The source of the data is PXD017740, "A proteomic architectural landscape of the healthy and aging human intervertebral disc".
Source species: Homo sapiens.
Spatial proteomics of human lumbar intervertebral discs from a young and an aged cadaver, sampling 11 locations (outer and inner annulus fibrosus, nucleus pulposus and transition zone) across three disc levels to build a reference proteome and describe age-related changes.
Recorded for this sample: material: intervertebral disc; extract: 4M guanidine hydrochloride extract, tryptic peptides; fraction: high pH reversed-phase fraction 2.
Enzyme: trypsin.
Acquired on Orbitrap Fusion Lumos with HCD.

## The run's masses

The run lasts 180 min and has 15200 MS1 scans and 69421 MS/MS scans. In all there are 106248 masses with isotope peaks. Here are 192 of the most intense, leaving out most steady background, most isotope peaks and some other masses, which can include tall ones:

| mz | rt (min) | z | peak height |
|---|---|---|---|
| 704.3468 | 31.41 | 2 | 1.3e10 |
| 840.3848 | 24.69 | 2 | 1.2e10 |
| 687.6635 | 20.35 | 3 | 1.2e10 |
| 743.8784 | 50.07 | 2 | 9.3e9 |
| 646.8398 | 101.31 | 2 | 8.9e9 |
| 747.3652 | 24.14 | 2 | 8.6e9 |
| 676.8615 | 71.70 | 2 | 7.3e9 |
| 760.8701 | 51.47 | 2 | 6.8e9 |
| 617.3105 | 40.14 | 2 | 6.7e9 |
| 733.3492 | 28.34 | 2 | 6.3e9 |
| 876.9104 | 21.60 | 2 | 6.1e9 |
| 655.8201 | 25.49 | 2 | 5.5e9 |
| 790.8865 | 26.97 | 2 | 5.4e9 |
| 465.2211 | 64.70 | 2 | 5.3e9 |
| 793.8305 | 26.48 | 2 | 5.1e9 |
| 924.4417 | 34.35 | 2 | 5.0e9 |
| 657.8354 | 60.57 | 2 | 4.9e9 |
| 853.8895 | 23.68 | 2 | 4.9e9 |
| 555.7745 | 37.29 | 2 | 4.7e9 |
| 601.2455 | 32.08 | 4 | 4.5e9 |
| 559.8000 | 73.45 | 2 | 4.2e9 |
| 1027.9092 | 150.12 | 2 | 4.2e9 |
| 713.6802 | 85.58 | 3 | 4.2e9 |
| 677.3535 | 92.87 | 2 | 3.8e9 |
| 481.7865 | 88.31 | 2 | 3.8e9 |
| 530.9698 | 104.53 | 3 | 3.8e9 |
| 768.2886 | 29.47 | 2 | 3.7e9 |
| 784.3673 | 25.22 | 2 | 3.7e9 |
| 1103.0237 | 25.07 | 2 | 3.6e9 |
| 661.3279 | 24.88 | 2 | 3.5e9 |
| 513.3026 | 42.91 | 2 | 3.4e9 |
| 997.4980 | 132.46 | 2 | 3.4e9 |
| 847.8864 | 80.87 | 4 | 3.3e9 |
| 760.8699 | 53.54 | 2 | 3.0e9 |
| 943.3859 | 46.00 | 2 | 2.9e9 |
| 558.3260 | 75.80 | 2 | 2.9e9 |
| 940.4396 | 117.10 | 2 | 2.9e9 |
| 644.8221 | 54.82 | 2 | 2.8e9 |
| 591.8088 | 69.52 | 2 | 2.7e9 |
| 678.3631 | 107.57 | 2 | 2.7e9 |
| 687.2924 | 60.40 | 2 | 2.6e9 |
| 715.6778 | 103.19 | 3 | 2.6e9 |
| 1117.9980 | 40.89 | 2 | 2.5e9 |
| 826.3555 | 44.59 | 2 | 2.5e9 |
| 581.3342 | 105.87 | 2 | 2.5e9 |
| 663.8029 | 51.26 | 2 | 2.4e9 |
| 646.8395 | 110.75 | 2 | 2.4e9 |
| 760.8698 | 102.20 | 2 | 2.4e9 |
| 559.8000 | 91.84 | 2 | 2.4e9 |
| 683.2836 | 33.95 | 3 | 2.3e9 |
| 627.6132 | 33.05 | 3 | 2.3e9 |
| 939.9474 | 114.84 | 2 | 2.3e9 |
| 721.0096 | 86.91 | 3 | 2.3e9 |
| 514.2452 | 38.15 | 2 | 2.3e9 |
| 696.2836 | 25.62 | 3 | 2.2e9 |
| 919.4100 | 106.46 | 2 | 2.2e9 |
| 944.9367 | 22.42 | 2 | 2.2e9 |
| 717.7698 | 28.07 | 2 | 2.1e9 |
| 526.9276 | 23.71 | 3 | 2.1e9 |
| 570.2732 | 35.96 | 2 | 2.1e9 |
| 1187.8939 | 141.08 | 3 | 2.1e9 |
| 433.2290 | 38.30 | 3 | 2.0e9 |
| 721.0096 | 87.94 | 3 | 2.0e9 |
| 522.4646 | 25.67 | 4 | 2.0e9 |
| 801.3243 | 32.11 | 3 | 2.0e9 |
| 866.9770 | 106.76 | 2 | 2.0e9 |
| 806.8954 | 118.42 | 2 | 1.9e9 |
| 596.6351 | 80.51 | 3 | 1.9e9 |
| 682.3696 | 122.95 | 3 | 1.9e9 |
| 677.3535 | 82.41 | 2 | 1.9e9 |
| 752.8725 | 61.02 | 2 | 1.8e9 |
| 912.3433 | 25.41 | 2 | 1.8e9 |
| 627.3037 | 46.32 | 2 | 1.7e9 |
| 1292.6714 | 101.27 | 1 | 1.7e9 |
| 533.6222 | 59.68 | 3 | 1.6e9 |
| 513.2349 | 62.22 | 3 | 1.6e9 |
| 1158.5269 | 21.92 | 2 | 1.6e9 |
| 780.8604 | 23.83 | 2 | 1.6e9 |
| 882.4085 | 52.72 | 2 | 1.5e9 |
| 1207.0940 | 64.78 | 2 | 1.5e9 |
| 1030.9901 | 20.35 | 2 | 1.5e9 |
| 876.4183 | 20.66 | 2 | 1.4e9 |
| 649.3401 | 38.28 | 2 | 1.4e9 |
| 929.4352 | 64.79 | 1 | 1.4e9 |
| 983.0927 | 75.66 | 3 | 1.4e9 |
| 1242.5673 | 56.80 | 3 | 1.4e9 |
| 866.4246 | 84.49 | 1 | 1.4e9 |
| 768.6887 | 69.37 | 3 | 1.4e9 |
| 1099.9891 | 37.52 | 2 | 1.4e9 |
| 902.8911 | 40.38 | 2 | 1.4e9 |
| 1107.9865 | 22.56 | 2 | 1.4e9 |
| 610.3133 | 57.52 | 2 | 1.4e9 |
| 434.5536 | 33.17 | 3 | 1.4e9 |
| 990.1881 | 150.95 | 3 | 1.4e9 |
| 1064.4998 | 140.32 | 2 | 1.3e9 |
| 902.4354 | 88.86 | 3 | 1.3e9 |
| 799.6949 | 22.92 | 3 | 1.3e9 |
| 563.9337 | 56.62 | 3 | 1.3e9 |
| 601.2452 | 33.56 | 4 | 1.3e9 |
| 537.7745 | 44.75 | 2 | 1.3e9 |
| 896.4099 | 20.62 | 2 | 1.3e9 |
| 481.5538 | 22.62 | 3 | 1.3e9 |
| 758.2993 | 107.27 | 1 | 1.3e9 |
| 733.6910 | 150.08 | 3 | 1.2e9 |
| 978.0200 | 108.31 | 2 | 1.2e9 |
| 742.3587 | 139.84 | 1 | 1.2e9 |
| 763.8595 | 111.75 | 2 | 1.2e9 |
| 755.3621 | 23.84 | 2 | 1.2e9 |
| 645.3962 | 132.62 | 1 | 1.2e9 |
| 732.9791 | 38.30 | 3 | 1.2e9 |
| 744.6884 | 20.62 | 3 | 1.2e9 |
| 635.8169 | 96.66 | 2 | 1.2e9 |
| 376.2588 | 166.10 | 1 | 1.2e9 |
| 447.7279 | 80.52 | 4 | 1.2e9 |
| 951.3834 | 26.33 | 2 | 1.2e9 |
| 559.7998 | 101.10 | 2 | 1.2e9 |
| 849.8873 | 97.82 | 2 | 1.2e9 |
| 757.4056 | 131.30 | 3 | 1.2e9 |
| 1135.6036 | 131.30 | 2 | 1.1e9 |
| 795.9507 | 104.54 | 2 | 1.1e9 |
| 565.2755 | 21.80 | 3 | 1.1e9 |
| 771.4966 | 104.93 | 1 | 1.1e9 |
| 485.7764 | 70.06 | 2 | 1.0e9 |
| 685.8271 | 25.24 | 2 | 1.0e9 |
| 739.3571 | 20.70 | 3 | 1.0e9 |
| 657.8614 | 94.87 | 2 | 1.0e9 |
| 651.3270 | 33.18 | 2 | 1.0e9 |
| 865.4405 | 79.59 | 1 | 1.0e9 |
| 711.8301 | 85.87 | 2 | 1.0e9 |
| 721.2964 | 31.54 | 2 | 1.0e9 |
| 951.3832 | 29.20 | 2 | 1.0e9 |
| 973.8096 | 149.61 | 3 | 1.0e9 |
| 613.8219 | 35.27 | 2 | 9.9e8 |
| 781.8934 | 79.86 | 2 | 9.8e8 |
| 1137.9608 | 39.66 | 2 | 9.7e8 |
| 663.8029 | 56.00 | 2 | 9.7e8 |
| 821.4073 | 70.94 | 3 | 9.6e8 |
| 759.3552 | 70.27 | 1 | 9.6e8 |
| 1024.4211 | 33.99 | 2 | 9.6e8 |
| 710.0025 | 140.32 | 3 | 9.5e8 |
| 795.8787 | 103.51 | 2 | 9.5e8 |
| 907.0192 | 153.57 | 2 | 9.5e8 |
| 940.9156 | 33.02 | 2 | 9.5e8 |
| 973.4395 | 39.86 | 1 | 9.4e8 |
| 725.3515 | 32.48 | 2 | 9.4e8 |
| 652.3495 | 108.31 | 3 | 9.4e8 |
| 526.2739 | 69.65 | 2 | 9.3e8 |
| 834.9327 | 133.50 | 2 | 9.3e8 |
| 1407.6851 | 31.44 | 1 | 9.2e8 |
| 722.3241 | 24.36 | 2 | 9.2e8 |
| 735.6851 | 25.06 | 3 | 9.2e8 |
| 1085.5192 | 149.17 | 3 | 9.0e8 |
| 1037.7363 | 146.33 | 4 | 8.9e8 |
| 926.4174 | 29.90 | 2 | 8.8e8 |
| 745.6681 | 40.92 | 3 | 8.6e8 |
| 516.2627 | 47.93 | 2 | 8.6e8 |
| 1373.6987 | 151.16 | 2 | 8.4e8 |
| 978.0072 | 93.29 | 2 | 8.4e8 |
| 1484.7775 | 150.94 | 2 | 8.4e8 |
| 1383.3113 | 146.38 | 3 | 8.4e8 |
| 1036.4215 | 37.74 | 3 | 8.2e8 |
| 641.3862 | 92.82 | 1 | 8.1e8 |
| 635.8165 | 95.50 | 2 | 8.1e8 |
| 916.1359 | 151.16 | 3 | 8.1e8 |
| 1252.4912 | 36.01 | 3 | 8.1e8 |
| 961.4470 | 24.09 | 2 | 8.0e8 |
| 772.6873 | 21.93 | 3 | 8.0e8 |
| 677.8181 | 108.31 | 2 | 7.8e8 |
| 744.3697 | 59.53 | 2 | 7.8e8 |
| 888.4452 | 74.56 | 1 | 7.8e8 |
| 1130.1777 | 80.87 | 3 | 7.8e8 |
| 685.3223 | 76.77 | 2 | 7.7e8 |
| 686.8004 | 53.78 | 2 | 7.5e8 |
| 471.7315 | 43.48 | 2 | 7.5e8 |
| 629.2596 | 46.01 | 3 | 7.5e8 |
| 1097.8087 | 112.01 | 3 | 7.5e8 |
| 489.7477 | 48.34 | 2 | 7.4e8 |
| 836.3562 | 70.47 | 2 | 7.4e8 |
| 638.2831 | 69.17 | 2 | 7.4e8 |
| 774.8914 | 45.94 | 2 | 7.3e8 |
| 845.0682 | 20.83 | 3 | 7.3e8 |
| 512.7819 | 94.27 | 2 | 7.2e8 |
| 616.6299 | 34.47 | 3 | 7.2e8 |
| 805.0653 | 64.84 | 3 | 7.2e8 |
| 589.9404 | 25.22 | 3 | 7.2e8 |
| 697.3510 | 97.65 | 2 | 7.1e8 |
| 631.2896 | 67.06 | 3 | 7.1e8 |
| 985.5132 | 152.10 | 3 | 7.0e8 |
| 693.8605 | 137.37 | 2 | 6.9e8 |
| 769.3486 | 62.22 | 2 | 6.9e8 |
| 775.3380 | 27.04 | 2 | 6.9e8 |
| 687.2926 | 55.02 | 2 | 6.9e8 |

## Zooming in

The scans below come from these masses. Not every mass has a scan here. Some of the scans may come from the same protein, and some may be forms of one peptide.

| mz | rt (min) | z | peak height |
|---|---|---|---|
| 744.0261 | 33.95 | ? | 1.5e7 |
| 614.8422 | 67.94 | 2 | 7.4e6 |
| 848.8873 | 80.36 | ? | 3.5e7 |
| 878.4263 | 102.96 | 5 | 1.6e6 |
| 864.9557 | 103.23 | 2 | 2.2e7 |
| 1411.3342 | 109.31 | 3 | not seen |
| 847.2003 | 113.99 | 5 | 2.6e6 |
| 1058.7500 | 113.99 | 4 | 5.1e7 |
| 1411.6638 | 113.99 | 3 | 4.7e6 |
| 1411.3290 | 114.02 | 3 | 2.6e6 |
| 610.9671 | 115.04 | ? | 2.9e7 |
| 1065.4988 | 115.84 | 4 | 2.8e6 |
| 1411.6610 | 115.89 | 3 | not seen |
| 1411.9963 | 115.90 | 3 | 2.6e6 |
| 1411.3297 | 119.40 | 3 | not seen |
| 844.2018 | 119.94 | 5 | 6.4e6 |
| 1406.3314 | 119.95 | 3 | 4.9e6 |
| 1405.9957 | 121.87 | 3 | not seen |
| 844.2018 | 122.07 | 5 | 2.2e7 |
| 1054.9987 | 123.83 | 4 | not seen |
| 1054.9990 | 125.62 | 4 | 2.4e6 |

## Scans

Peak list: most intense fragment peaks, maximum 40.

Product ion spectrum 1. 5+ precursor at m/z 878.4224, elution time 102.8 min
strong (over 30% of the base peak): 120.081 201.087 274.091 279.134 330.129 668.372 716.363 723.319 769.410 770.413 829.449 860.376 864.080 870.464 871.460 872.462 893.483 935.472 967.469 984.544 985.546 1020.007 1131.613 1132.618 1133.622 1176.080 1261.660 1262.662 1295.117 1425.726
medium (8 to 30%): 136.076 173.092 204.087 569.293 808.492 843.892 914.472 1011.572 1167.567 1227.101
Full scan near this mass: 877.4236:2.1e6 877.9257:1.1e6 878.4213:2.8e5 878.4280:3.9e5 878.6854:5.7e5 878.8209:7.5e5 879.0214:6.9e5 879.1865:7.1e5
Fragment matches: 967.47 is y16^2, 935.47 is y16-64^2, 723.32 is b14^2, 1295.12 is y23^2, 120.08 is F immonium, 1167.57 is y20^2, 843.89 is b16^2, 136.08 is Y immonium
Peptide candidates:
1. TPFVTHPGYDTGN(+0.98)GIQLPGTSGQQPSVGQQM(+15.99)IFEEHGFRR: unlikely
2. TPFVTHPGYDTGN(+0.98)GIQLPGTSGQQP(+15.99)SVGQQMIFEEHGFRR: unlikely
The site of the modification is ambiguous.
Protein: Fibronectin (FN1, P02751), if the peptide is right

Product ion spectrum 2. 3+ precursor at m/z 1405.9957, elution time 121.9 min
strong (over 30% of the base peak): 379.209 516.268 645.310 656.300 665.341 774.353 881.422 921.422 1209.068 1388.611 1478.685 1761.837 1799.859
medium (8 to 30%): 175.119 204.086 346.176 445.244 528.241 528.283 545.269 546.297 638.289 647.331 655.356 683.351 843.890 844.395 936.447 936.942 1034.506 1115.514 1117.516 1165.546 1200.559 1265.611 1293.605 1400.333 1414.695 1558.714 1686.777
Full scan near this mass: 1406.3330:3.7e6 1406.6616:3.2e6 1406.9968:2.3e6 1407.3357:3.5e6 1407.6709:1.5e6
Fragment matches: 1209.07 is y22^2, 921.42 is y7, 881.42 is y15^2, 1761.84 is y15, 1478.69 is y12, 516.27 is y4, 665.34 is b6-18, 379.21 is y3, 1799.86 is b17, 645.31 is y5, 1388.61 is b13, 774.35 is y6, 1034.51 is y8, 683.35 is b6, 1200.56 is y22-17^2, 1165.55 is y9, 655.36 is a6, 936.94 is y16-17^2, 528.24 is internal PGTSGQ, 1115.51 is b10, 1293.61 is y10, 346.18 is b3, 445.24 is b4, 1414.70 is y26^2, 844.40 is b16^2 M+1, 936.45 is y16-18^2, 1686.78 is b16, 1558.71 is b15, 528.28 is b5-18, 843.89 is b16^2, 175.12 is y1, 1265.61 is y23^2, 1400.33 is prec-17^3, 546.30 is b5
Peptide candidates:
1. TPFVTHPGYDTGN(+0.98)GIQLPGTSGQQPSVGQQMIFEEHGFR: confident
Protein: Fibronectin (FN1, P02751)

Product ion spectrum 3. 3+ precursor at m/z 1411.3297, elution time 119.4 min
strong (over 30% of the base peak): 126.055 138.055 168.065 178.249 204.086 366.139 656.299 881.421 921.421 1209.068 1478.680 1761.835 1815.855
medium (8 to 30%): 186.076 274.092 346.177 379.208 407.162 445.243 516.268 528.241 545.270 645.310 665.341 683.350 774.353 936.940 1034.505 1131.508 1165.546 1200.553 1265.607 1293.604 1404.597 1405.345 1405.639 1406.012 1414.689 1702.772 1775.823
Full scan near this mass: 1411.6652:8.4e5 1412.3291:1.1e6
Relative to scan 2, this peptide measures about 16.00 Da heavier. Recurring here: that scan's y9, y10, y12, y15, y15^2, y22^2, y23^2 and y26^2. Moved by the same mass: scan 2's b10 to 1131.51, b13 to 1404.60, b16 to 1702.77, b17 to 1815.86.
Fragment matches: 1209.07 is y22^2, 881.42 is y15^2, 921.42 is y7, 1761.84 is y15, 1478.68 is y12, 1815.86 is b17, 774.35 is y6, 1404.60 is b13, 379.21 is y3, 645.31 is y5, 516.27 is y4, 1200.55 is y22-17^2, 1034.51 is y8, 665.34 is b6-18, 1165.55 is y9, 1414.69 is y26^2, 683.35 is b6, 936.94 is y16-17^2, 1293.60 is y10, 1131.51 is b10, 445.24 is b4, 1265.61 is y23^2, 346.18 is b3, 528.24 is internal PGTSGQ, 1702.77 is b16
Peptide candidates:
1. TPFVTHP(+15.99)GYDTGN(+0.98)GIQLPGTSGQQPSVGQQMIFEEHGFR: probable
Protein: Fibronectin (FN1, P02751)

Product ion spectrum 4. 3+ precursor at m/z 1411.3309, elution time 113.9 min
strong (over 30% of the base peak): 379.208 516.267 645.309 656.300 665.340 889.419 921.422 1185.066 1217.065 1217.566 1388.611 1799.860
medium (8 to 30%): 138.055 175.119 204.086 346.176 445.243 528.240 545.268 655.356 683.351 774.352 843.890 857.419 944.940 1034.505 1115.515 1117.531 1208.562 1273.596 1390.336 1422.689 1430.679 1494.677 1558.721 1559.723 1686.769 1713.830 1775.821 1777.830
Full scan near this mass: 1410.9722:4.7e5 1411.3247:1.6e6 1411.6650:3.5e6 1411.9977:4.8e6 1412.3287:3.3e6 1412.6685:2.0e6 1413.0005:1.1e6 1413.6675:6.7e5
Same precursor as scan 3, but 5 min earlier. A modification may sit on another residue here, which would move the fragments between the two sites. Shared peaks include scan 3's b4, b6, y3, y4, y5, y6, y7 and y8.
Fragment matches: 1217.57 is y22^2 M+1, 889.42 is y15^2, 1217.07 is y22^2, 921.42 is y7, 1799.86 is b17, 665.34 is b6-18, 1388.61 is b13, 379.21 is y3, 1185.07 is y22-64^2, 516.27 is y4, 645.31 is y5, 1494.68 is y12, 774.35 is y6, 683.35 is b6, 655.36 is a6, 857.42 is y15-64^2, 1777.83 is y15, 1115.52 is b10, 1430.68 is y12-64, 944.94 is y16-17^2, 346.18 is b3, 1713.83 is y15-64, 528.24 is internal PGTSGQ, 1034.51 is y8, 445.24 is b4, 1208.56 is y22-17^2, 1686.77 is b16, 843.89 is b16^2, 1559.72 is b15 M+1, 175.12 is y1, 1558.72 is b15, 1422.69 is y26^2
Peptide candidates:
1. TPFVTHPGYDTGN(+0.98)GIQLPGTSGQQPSVGQQM(+15.99)IFEEHGFR: probable
Protein: Fibronectin (FN1, P02751)

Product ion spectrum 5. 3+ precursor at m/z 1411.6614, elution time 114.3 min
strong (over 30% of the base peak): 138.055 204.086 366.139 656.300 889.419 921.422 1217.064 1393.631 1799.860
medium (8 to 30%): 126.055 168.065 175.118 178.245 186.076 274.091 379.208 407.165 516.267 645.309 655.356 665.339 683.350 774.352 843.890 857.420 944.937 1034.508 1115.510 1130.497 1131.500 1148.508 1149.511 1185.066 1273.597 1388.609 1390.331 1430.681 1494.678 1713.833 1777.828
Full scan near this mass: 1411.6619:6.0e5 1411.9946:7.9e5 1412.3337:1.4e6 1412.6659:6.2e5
Fragment matches: 1217.06 is y22^2, 889.42 is y15^2, 921.42 is y7, 1799.86 is b17, 516.27 is y4, 379.21 is y3, 665.34 is b6-18, 1185.07 is y22-64^2, 1388.61 is b13, 645.31 is y5, 857.42 is y15-64^2, 1494.68 is y12, 1777.83 is y15, 655.36 is a6, 774.35 is y6, 683.35 is b6, 1430.68 is y12-64, 843.89 is b16^2, 1713.83 is y15-64, 944.94 is y16-17^2, 1034.51 is y8, 175.12 is y1, 1115.51 is b10
Peptide candidates:
1. TPFVTHPGYDTGN(+0.98)GIQLPGTSGQQPSVGQQM(+15.99)IFEEHGFR via the M+1 peak: probable
Protein: Fibronectin (FN1, P02751)

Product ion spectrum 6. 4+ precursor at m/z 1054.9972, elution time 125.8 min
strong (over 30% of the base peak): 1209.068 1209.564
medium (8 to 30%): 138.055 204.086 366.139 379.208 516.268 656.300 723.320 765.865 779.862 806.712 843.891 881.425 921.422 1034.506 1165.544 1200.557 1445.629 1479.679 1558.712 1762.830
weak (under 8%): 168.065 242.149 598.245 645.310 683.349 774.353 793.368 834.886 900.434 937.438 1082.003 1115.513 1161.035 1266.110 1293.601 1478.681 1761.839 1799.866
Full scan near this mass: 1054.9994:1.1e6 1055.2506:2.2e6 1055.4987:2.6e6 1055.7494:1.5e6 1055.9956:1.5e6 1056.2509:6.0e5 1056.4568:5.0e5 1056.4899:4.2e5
Fragment matches: 1209.56 is y22^2, 921.42 is y7, 843.89 is b16^2, 806.71 is y22^3, 1200.56 is y22-18^2, 1034.51 is y8, 881.43 is y15^2, 723.32 is b14^2, 516.27 is y4, 1165.54 is y9, 379.21 is y3, 779.86 is b15^2, 1558.71 is b15, 1445.63 is b14, 1266.11 is y23^2, 834.89 is b16-18^2, 774.35 is y6, 1115.51 is b10, 683.35 is b6, 645.31 is y5, 1478.68 is y12, 900.43 is b17^2, 1799.87 is b17, 1761.84 is y15, 1161.04 is y21^2, 1082.00 is y19^2, 242.15 is internal IQ, 1293.60 is y10, 937.44 is y16-17^2
Peptide candidates:
1. TPFVTHPGYDTGN(+0.98)GIQLPGTSGQQ(+0.98)PSVGQQMIFEEHGFR: possible
2. TPFVTHPGYDTGN(+0.98)GIQLPGTSGQ(+0.98)QPSVGQQMIFEEHGFR: possible
The site of the modification is ambiguous.
Protein: Fibronectin (FN1, P02751)

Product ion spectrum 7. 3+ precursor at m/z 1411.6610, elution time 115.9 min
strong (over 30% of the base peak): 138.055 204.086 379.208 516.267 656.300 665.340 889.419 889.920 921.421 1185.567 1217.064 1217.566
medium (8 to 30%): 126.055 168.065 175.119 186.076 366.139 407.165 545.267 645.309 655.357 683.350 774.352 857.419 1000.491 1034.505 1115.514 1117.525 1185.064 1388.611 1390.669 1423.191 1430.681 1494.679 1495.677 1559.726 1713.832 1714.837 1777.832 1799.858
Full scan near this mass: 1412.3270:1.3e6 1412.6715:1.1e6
Fragment matches: 1217.57 is y22^2, 889.92 is y15^2 M+1, 889.42 is y15^2, 921.42 is y7, 379.21 is y3, 516.27 is y4, 665.34 is b6-18, 1115.51 is b10, 683.35 is b6, 1799.86 is b17, 645.31 is y5, 1388.61 is b13, 1495.68 is y12 M+1, 774.35 is y6, 655.36 is a6, 1494.68 is y12, 1423.19 is y26^2, 1714.84 is y15-64 M+1, 857.42 is y15-64^2, 1777.83 is y15, 1559.73 is y29^2, 1034.51 is y8, 1000.49 is b9, 175.12 is y1, 1430.68 is y12-64, 1713.83 is y15-64
Peptide candidates:
1. TPFVTHPGYDTGN(+0.98)GIQLPGTSGQQ(+0.98)PSVGQQM(+15.99)IFEEHGFR: unlikely
2. TPFVTHPGYDTGN(+0.98)GIQLPGTSGQ(+0.98)QPSVGQQM(+15.99)IFEEHGFR: unlikely
3. TPFVTHPGYDTGN(+0.98)GIQLPGTSGQQPSVGQQM(+15.99)IFEEHGFR via the M+1 peak: unlikely
Protein: Fibronectin (FN1, P02751)

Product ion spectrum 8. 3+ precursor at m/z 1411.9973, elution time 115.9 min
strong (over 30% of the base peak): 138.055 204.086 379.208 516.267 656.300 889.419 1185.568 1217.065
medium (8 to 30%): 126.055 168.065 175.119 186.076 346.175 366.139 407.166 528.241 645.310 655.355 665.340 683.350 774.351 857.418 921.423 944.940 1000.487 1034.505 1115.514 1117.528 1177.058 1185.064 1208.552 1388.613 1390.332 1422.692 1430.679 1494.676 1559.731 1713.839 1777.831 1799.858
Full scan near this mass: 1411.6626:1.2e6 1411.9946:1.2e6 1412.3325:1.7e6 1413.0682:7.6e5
Fragment matches: 1217.07 is y22^2, 889.42 is y15^2, 1185.57 is y22-64^2 M+1, 516.27 is y4, 379.21 is y3, 921.42 is y7, 665.34 is b6-18, 1115.51 is b10, 1799.86 is b17, 683.35 is b6, 1777.83 is y15, 1388.61 is b13, 1494.68 is y12, 645.31 is y5, 774.35 is y6, 1185.06 is y22-64^2, 857.42 is y15-64^2, 655.36 is a6, 1000.49 is b9, 1430.68 is y12-64, 175.12 is y1, 1713.84 is y15-64, 528.24 is internal PGTSGQ, 944.94 is y16-17^2, 1422.69 is y26^2, 1034.51 is y8, 346.18 is b3, 1208.55 is y22-17^2
Peptide candidates:
1. TPFVTHPGYDTGN(+0.98)GIQLPGTSGQQPSVGQQM(+15.99)IFEEHGFR via the M+2 peak: probable
Protein: Fibronectin (FN1, P02751)

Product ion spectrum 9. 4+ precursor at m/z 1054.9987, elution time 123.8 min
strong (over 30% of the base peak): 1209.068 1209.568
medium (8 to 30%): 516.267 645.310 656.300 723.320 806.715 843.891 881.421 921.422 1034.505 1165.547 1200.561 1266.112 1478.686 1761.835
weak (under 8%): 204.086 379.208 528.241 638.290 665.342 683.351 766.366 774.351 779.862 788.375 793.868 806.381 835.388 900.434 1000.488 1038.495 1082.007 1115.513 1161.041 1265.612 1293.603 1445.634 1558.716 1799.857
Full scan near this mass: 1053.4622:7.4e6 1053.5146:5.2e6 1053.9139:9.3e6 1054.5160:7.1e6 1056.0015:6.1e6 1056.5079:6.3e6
Fragment matches: 1209.57 is y22^2 M+1, 1209.07 is y22^2, 921.42 is y7, 881.42 is y15^2, 1200.56 is y22-17^2, 806.72 is y22^3 M+1, 1761.84 is y15, 843.89 is b16^2, 1478.69 is y12, 1034.51 is y8, 723.32 is b14^2, 1165.55 is y9, 516.27 is y4, 645.31 is y5, 1266.11 is y23^2 M+1, 379.21 is y3, 806.38 is y22^3, 779.86 is b15^2, 774.35 is y6, 1445.63 is b14, 683.35 is b6, 1558.72 is b15, 1115.51 is b10, 1000.49 is b9, 528.24 is internal PGTSGQ, 665.34 is b6-18, 1799.86 is b17, 900.43 is b17^2, 1293.60 is y10, 1265.61 is y23^2
Peptide candidates:
1. TPFVTHPGYDTGN(+0.98)GIQLPGTSGQQPSVGQQMIFEEHGFR via the M+1 peak: likely
2. TPFVTHPGYDTGN(+0.98)GIQLPGTSGQQ(+0.98)PSVGQQMIFEEHGFR: unlikely
3. TPFVTHPGYDTGN(+0.98)GIQLPGTSGQ(+0.98)QPSVGQQMIFEEHGFR: unlikely
Protein: Fibronectin (FN1, P02751)

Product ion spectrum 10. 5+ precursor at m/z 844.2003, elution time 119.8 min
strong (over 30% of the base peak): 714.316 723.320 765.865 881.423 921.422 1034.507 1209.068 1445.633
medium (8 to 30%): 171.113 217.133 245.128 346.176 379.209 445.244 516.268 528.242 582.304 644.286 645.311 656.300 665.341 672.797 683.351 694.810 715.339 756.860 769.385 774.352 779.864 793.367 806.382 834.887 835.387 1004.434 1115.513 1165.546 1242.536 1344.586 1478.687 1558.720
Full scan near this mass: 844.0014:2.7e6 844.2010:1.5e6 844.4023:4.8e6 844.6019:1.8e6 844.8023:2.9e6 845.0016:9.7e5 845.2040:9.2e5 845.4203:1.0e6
Fragment matches: 723.32 is b14^2, 921.42 is y7, 1445.63 is b14, 881.42 is y15^2, 1034.51 is y8, 1209.07 is y22^2, 714.32 is b14-18^2, 694.81 is b13^2, 683.35 is b6, 779.86 is b15^2, 835.39 is b16-17^2, 1165.55 is y9, 171.11 is a2, 834.89 is b16-18^2, 1558.72 is b15, 346.18 is b3, 774.35 is y6, 806.38 is y22^3, 1115.51 is b10, 582.30 is internal PFVTH, 516.27 is y4, 665.34 is b6-18, 445.24 is b4, 245.13 is internal PF, 217.13 is internal PF-28, 528.24 is internal PGTSGQ, 379.21 is y3, 1478.69 is y12, 645.31 is y5
Peptide candidates:
1. TPFVTHPGYDTGN(+0.98)GIQLPGTSGQQPSVGQQMIFEEHGFR via the M+1 peak: probable
Protein: Fibronectin (FN1, P02751)

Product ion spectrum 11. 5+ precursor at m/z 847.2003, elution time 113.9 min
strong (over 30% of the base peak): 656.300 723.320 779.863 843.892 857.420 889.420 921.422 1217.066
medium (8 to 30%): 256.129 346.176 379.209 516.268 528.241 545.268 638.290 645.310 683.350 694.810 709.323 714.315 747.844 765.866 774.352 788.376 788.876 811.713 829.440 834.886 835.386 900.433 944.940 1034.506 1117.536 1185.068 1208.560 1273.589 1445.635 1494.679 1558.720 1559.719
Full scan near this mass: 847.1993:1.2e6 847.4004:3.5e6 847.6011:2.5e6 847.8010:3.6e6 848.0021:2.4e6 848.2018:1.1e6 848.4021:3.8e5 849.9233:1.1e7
Same neutral mass as scan 3, in a different charge state, but 5 min earlier. A modification may sit on another residue here, which would move the fragments between the two sites. Shared peaks include scan 3's b3, b6, y3, y4, y5, y6, y7 and y8.
Fragment matches: 889.42 is y15^2, 723.32 is b14^2, 1217.07 is y22^2, 921.42 is y7, 843.89 is b16^2, 857.42 is y15-64^2, 779.86 is b15^2, 1185.07 is y22-64^2, 811.71 is y22^3, 1445.64 is b14, 528.24 is internal PGTSGQ, 774.35 is y6, 516.27 is y4, 1208.56 is y22-17^2, 1034.51 is y8, 379.21 is y3, 747.84 is y12^2, 835.39 is b16-17^2, 645.31 is y5, 714.32 is b14-18^2, 944.94 is y16-17^2, 834.89 is b16-18^2, 1117.54 is y9-64, 683.35 is b6, 1273.59 is b12, 900.43 is b17^2, 788.88 is y13-18^2 M+1, 1559.72 is b15 M+1, 256.13 is internal PGT, 694.81 is b13^2, 788.38 is y13-18^2, 1494.68 is y12, 1558.72 is b15, 346.18 is b3
Peptide candidates:
1. TPFVTHPGYDTGN(+0.98)GIQLPGTSGQQPSVGQQM(+15.99)IFEEHGFR: likely
Protein: Fibronectin (FN1, P02751), if the peptide is right

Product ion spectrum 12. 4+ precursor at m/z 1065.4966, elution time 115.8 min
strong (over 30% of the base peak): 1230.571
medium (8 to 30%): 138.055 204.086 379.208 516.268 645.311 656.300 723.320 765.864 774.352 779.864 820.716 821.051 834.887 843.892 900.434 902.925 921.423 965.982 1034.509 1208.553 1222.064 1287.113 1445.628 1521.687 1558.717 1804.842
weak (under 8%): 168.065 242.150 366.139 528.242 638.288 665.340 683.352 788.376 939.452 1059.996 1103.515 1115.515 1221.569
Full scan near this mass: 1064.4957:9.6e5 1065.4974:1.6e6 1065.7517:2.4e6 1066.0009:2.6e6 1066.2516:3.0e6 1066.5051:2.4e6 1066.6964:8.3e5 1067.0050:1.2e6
Fragment matches: 821.05 is y22^3, 921.42 is y7, 1222.06 is y22-18^2, 516.27 is y4, 379.21 is y3, 1034.51 is y8, 645.31 is y5, 834.89 is b16-17^2, 774.35 is y6, 665.34 is b6-18, 528.24 is internal PGTSGQ, 1115.52 is b10, 683.35 is b6, 788.38 is y13-18^2, 1060.00 is y18^2, 1103.52 is y19^2
Peptide candidates:
1. TPFVTHPGYDTGNGIQLPGTSGQQPS(+27.99)VGQQM(+15.99)IFEEHGFR: unlikely
2. TPFVTHPGYDTGNGIQLP(+15.99)GTSGQQPS(+27.99)VGQQMIFEEHGFR: unlikely
3. TPFVTHPGYDTGNGIQLPGTSGQQP(+15.99)S(+27.99)VGQQMIFEEHGFR: unlikely
The site of the modification is ambiguous.
Protein: Fibronectin (FN1, P02751), if the peptide is right

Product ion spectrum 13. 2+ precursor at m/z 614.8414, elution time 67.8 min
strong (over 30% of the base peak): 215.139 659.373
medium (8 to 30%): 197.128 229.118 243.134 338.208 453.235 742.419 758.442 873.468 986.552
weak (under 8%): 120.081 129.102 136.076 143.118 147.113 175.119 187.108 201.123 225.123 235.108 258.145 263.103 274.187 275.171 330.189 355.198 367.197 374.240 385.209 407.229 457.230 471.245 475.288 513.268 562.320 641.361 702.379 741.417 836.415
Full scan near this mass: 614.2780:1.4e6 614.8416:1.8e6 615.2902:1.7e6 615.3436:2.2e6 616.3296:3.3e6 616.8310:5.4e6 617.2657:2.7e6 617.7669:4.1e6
Fragment matches: 659.37 is y6, 215.14 is a2, 986.55 is y9, 873.47 is y8, 243.13 is b2, 453.24 is b4-18, 758.44 is y7, 229.12 is internal LD, 197.13 is internal VP, 338.21 is b3-18, 471.25 is b4, 275.17 is y2, 741.42 is y7-17, 225.12 is b2-18, 513.27 is internal PSTVQ, 147.11 is y1, 201.12 is internal TV, 258.15 is y2-17, 129.10 is y1-18, 562.32 is y5, 641.36 is y6-18, 374.24 is y3, 330.19 is y6^2, 385.21 is internal VPST, 475.29 is y4
Peptide candidates:
1. EILDVPSTVQK: confident
Protein: Fibronectin (FN1, P02751)

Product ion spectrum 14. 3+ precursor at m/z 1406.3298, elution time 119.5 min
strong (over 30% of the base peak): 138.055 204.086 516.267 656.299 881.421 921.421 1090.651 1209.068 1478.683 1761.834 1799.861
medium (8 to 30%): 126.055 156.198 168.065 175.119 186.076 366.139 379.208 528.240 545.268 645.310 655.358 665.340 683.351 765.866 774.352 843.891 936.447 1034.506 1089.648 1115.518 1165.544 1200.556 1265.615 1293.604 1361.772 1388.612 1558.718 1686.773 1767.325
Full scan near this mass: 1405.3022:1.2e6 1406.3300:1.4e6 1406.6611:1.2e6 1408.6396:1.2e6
Fragment matches: 1209.07 is y22^2, 921.42 is y7, 881.42 is y15^2, 1761.83 is y15, 1478.68 is y12, 1799.86 is b17, 516.27 is y4, 379.21 is y3, 665.34 is b6-18, 645.31 is y5, 1200.56 is y22-17^2, 1034.51 is y8, 774.35 is y6, 1686.77 is b16, 528.24 is internal PGTSGQ, 1165.54 is y9, 1293.60 is y10, 655.36 is a6, 843.89 is b16^2, 1388.61 is b13, 1265.62 is y23^2, 683.35 is b6, 936.45 is y16-18^2, 1558.72 is b15, 175.12 is y1, 1115.52 is b10, 1767.33 is y33^2
Peptide candidates:
1. TPFVTHPGYDTGN(+0.98)GIQLPGTSGQQPSVGQQMIFEEHGFR via the M+1 peak: probable
Protein: Fibronectin (FN1, P02751)

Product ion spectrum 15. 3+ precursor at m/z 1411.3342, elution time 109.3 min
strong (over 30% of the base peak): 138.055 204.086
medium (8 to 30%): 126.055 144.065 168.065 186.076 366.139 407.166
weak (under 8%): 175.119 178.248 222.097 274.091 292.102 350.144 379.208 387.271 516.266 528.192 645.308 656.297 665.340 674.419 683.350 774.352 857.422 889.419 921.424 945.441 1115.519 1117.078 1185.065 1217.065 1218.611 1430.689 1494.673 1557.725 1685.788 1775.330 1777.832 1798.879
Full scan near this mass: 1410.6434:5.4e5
Fragment matches: 1217.07 is y22^2, 889.42 is y15^2, 1185.07 is y22-64^2, 1798.88 is b17, 921.42 is y7, 379.21 is y3, 665.34 is b6-18, 683.35 is b6, 175.12 is y1, 645.31 is y5, 516.27 is y4, 1557.73 is b15, 774.35 is y6, 1494.67 is y12, 857.42 is y15-64^2, 1115.52 is b10, 1777.83 is y15, 1685.79 is b16
Peptide candidates:
1. TPFVTHPGYDTGNGIQLPGTSGQQPSVGQQM(+15.99)IFEEHGFR via the M+1 peak: probable
Protein: Fibronectin (FN1, P02751)

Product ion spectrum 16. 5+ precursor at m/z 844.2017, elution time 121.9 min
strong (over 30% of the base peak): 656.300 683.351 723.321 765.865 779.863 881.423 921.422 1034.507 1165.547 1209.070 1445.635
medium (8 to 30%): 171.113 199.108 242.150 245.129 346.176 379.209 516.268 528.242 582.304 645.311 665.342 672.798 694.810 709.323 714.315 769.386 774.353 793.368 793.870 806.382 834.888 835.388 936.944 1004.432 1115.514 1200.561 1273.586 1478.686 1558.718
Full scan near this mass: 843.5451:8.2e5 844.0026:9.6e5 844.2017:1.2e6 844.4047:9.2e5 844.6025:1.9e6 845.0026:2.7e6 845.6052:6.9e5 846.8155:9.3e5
Fragment matches: 723.32 is b14^2, 921.42 is y7, 881.42 is y15^2, 1209.07 is y22^2, 1445.64 is b14, 1034.51 is y8, 779.86 is b15^2, 683.35 is b6, 1165.55 is y9, 346.18 is b3, 835.39 is b16-18^2 M+1, 774.35 is y6, 516.27 is y4, 1558.72 is b15, 714.32 is b14-18^2, 171.11 is a2, 665.34 is b6-18, 834.89 is b16-18^2, 1115.51 is b10, 1273.59 is b12, 645.31 is y5, 694.81 is b13^2, 379.21 is y3, 806.38 is y22^3, 936.94 is y16-17^2, 1200.56 is y22-17^2, 528.24 is internal PGTSGQ, 1478.69 is y12, 245.13 is internal PF, 582.30 is internal PFVTH, 199.11 is b2, 242.15 is internal IQ
Peptide candidates:
1. TPFVTHPGYDTGN(+0.98)GIQLPGTSGQQPSVGQQMIFEEHGFR via the M+1 peak: probable
Protein: Fibronectin (FN1, P02751)

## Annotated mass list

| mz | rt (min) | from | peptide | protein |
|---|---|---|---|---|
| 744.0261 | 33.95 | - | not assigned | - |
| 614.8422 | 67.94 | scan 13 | EILDVPSTVQK | FN1 |
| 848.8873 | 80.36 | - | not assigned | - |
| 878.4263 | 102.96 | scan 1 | TPFVTHPGYDTGN(+0.98)GIQLPGTSGQQPSVGQQM(+15.99)IFEEHGFRR (only a guess) | FN1, if the peptide is right |
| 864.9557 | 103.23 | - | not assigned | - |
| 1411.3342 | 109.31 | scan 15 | TPFVTHPGYDTGNGIQLPGTSGQQPSVGQQM(+15.99)IFEEHGFR via the M+1 peak | FN1 |
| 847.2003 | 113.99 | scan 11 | TPFVTHPGYDTGN(+0.98)GIQLPGTSGQQPSVGQQM(+15.99)IFEEHGFR (uncertain) | FN1, if the peptide is right |
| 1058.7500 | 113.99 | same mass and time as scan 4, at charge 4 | TPFVTHPGYDTGN(+0.98)GIQLPGTSGQQPSVGQQM(+15.99)IFEEHGFR | FN1 |
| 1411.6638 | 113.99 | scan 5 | TPFVTHPGYDTGN(+0.98)GIQLPGTSGQQPSVGQQM(+15.99)IFEEHGFR via the M+1 peak | FN1 |
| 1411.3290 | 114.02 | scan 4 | TPFVTHPGYDTGN(+0.98)GIQLPGTSGQQPSVGQQM(+15.99)IFEEHGFR | FN1 |
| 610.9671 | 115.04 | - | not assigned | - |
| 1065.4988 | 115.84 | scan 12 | TPFVTHPGYDTGNGIQLPGTSGQQPS(+27.99)VGQQM(+15.99)IFEEHGFR (only a guess) | FN1, if the peptide is right |
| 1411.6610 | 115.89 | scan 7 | TPFVTHPGYDTGN(+0.98)GIQLPGTSGQQ(+0.98)PSVGQQM(+15.99)IFEEHGFR (modification uncertain) | FN1 |
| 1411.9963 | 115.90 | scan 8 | TPFVTHPGYDTGN(+0.98)GIQLPGTSGQQPSVGQQM(+15.99)IFEEHGFR via the M+2 peak | FN1 |
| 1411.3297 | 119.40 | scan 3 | TPFVTHP(+15.99)GYDTGN(+0.98)GIQLPGTSGQQPSVGQQMIFEEHGFR | FN1 |
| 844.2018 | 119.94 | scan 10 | TPFVTHPGYDTGN(+0.98)GIQLPGTSGQQPSVGQQMIFEEHGFR via the M+1 peak | FN1 |
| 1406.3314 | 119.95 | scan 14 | TPFVTHPGYDTGN(+0.98)GIQLPGTSGQQPSVGQQMIFEEHGFR via the M+1 peak | FN1 |
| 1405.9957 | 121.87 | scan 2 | TPFVTHPGYDTGN(+0.98)GIQLPGTSGQQPSVGQQMIFEEHGFR | FN1 |
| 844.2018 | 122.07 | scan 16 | TPFVTHPGYDTGN(+0.98)GIQLPGTSGQQPSVGQQMIFEEHGFR via the M+1 peak | FN1 |
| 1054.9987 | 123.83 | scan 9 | TPFVTHPGYDTGN(+0.98)GIQLPGTSGQQPSVGQQMIFEEHGFR via the M+1 peak (modification uncertain) | FN1 |
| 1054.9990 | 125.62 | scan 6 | TPFVTHPGYDTGN(+0.98)GIQLPGTSGQQ(+0.98)PSVGQQMIFEEHGFR (site uncertain) | FN1 |

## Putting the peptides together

- Scans 2, 3, 4, 5, 6, 7, 8, 9, 10, 13, 14, 15 and 16: 2 peptides of Fibronectin (FN1, P02751). These scans cover residues 2100-2149 of its 2477 residues. Scans 1, 11 and 12 may belong here too.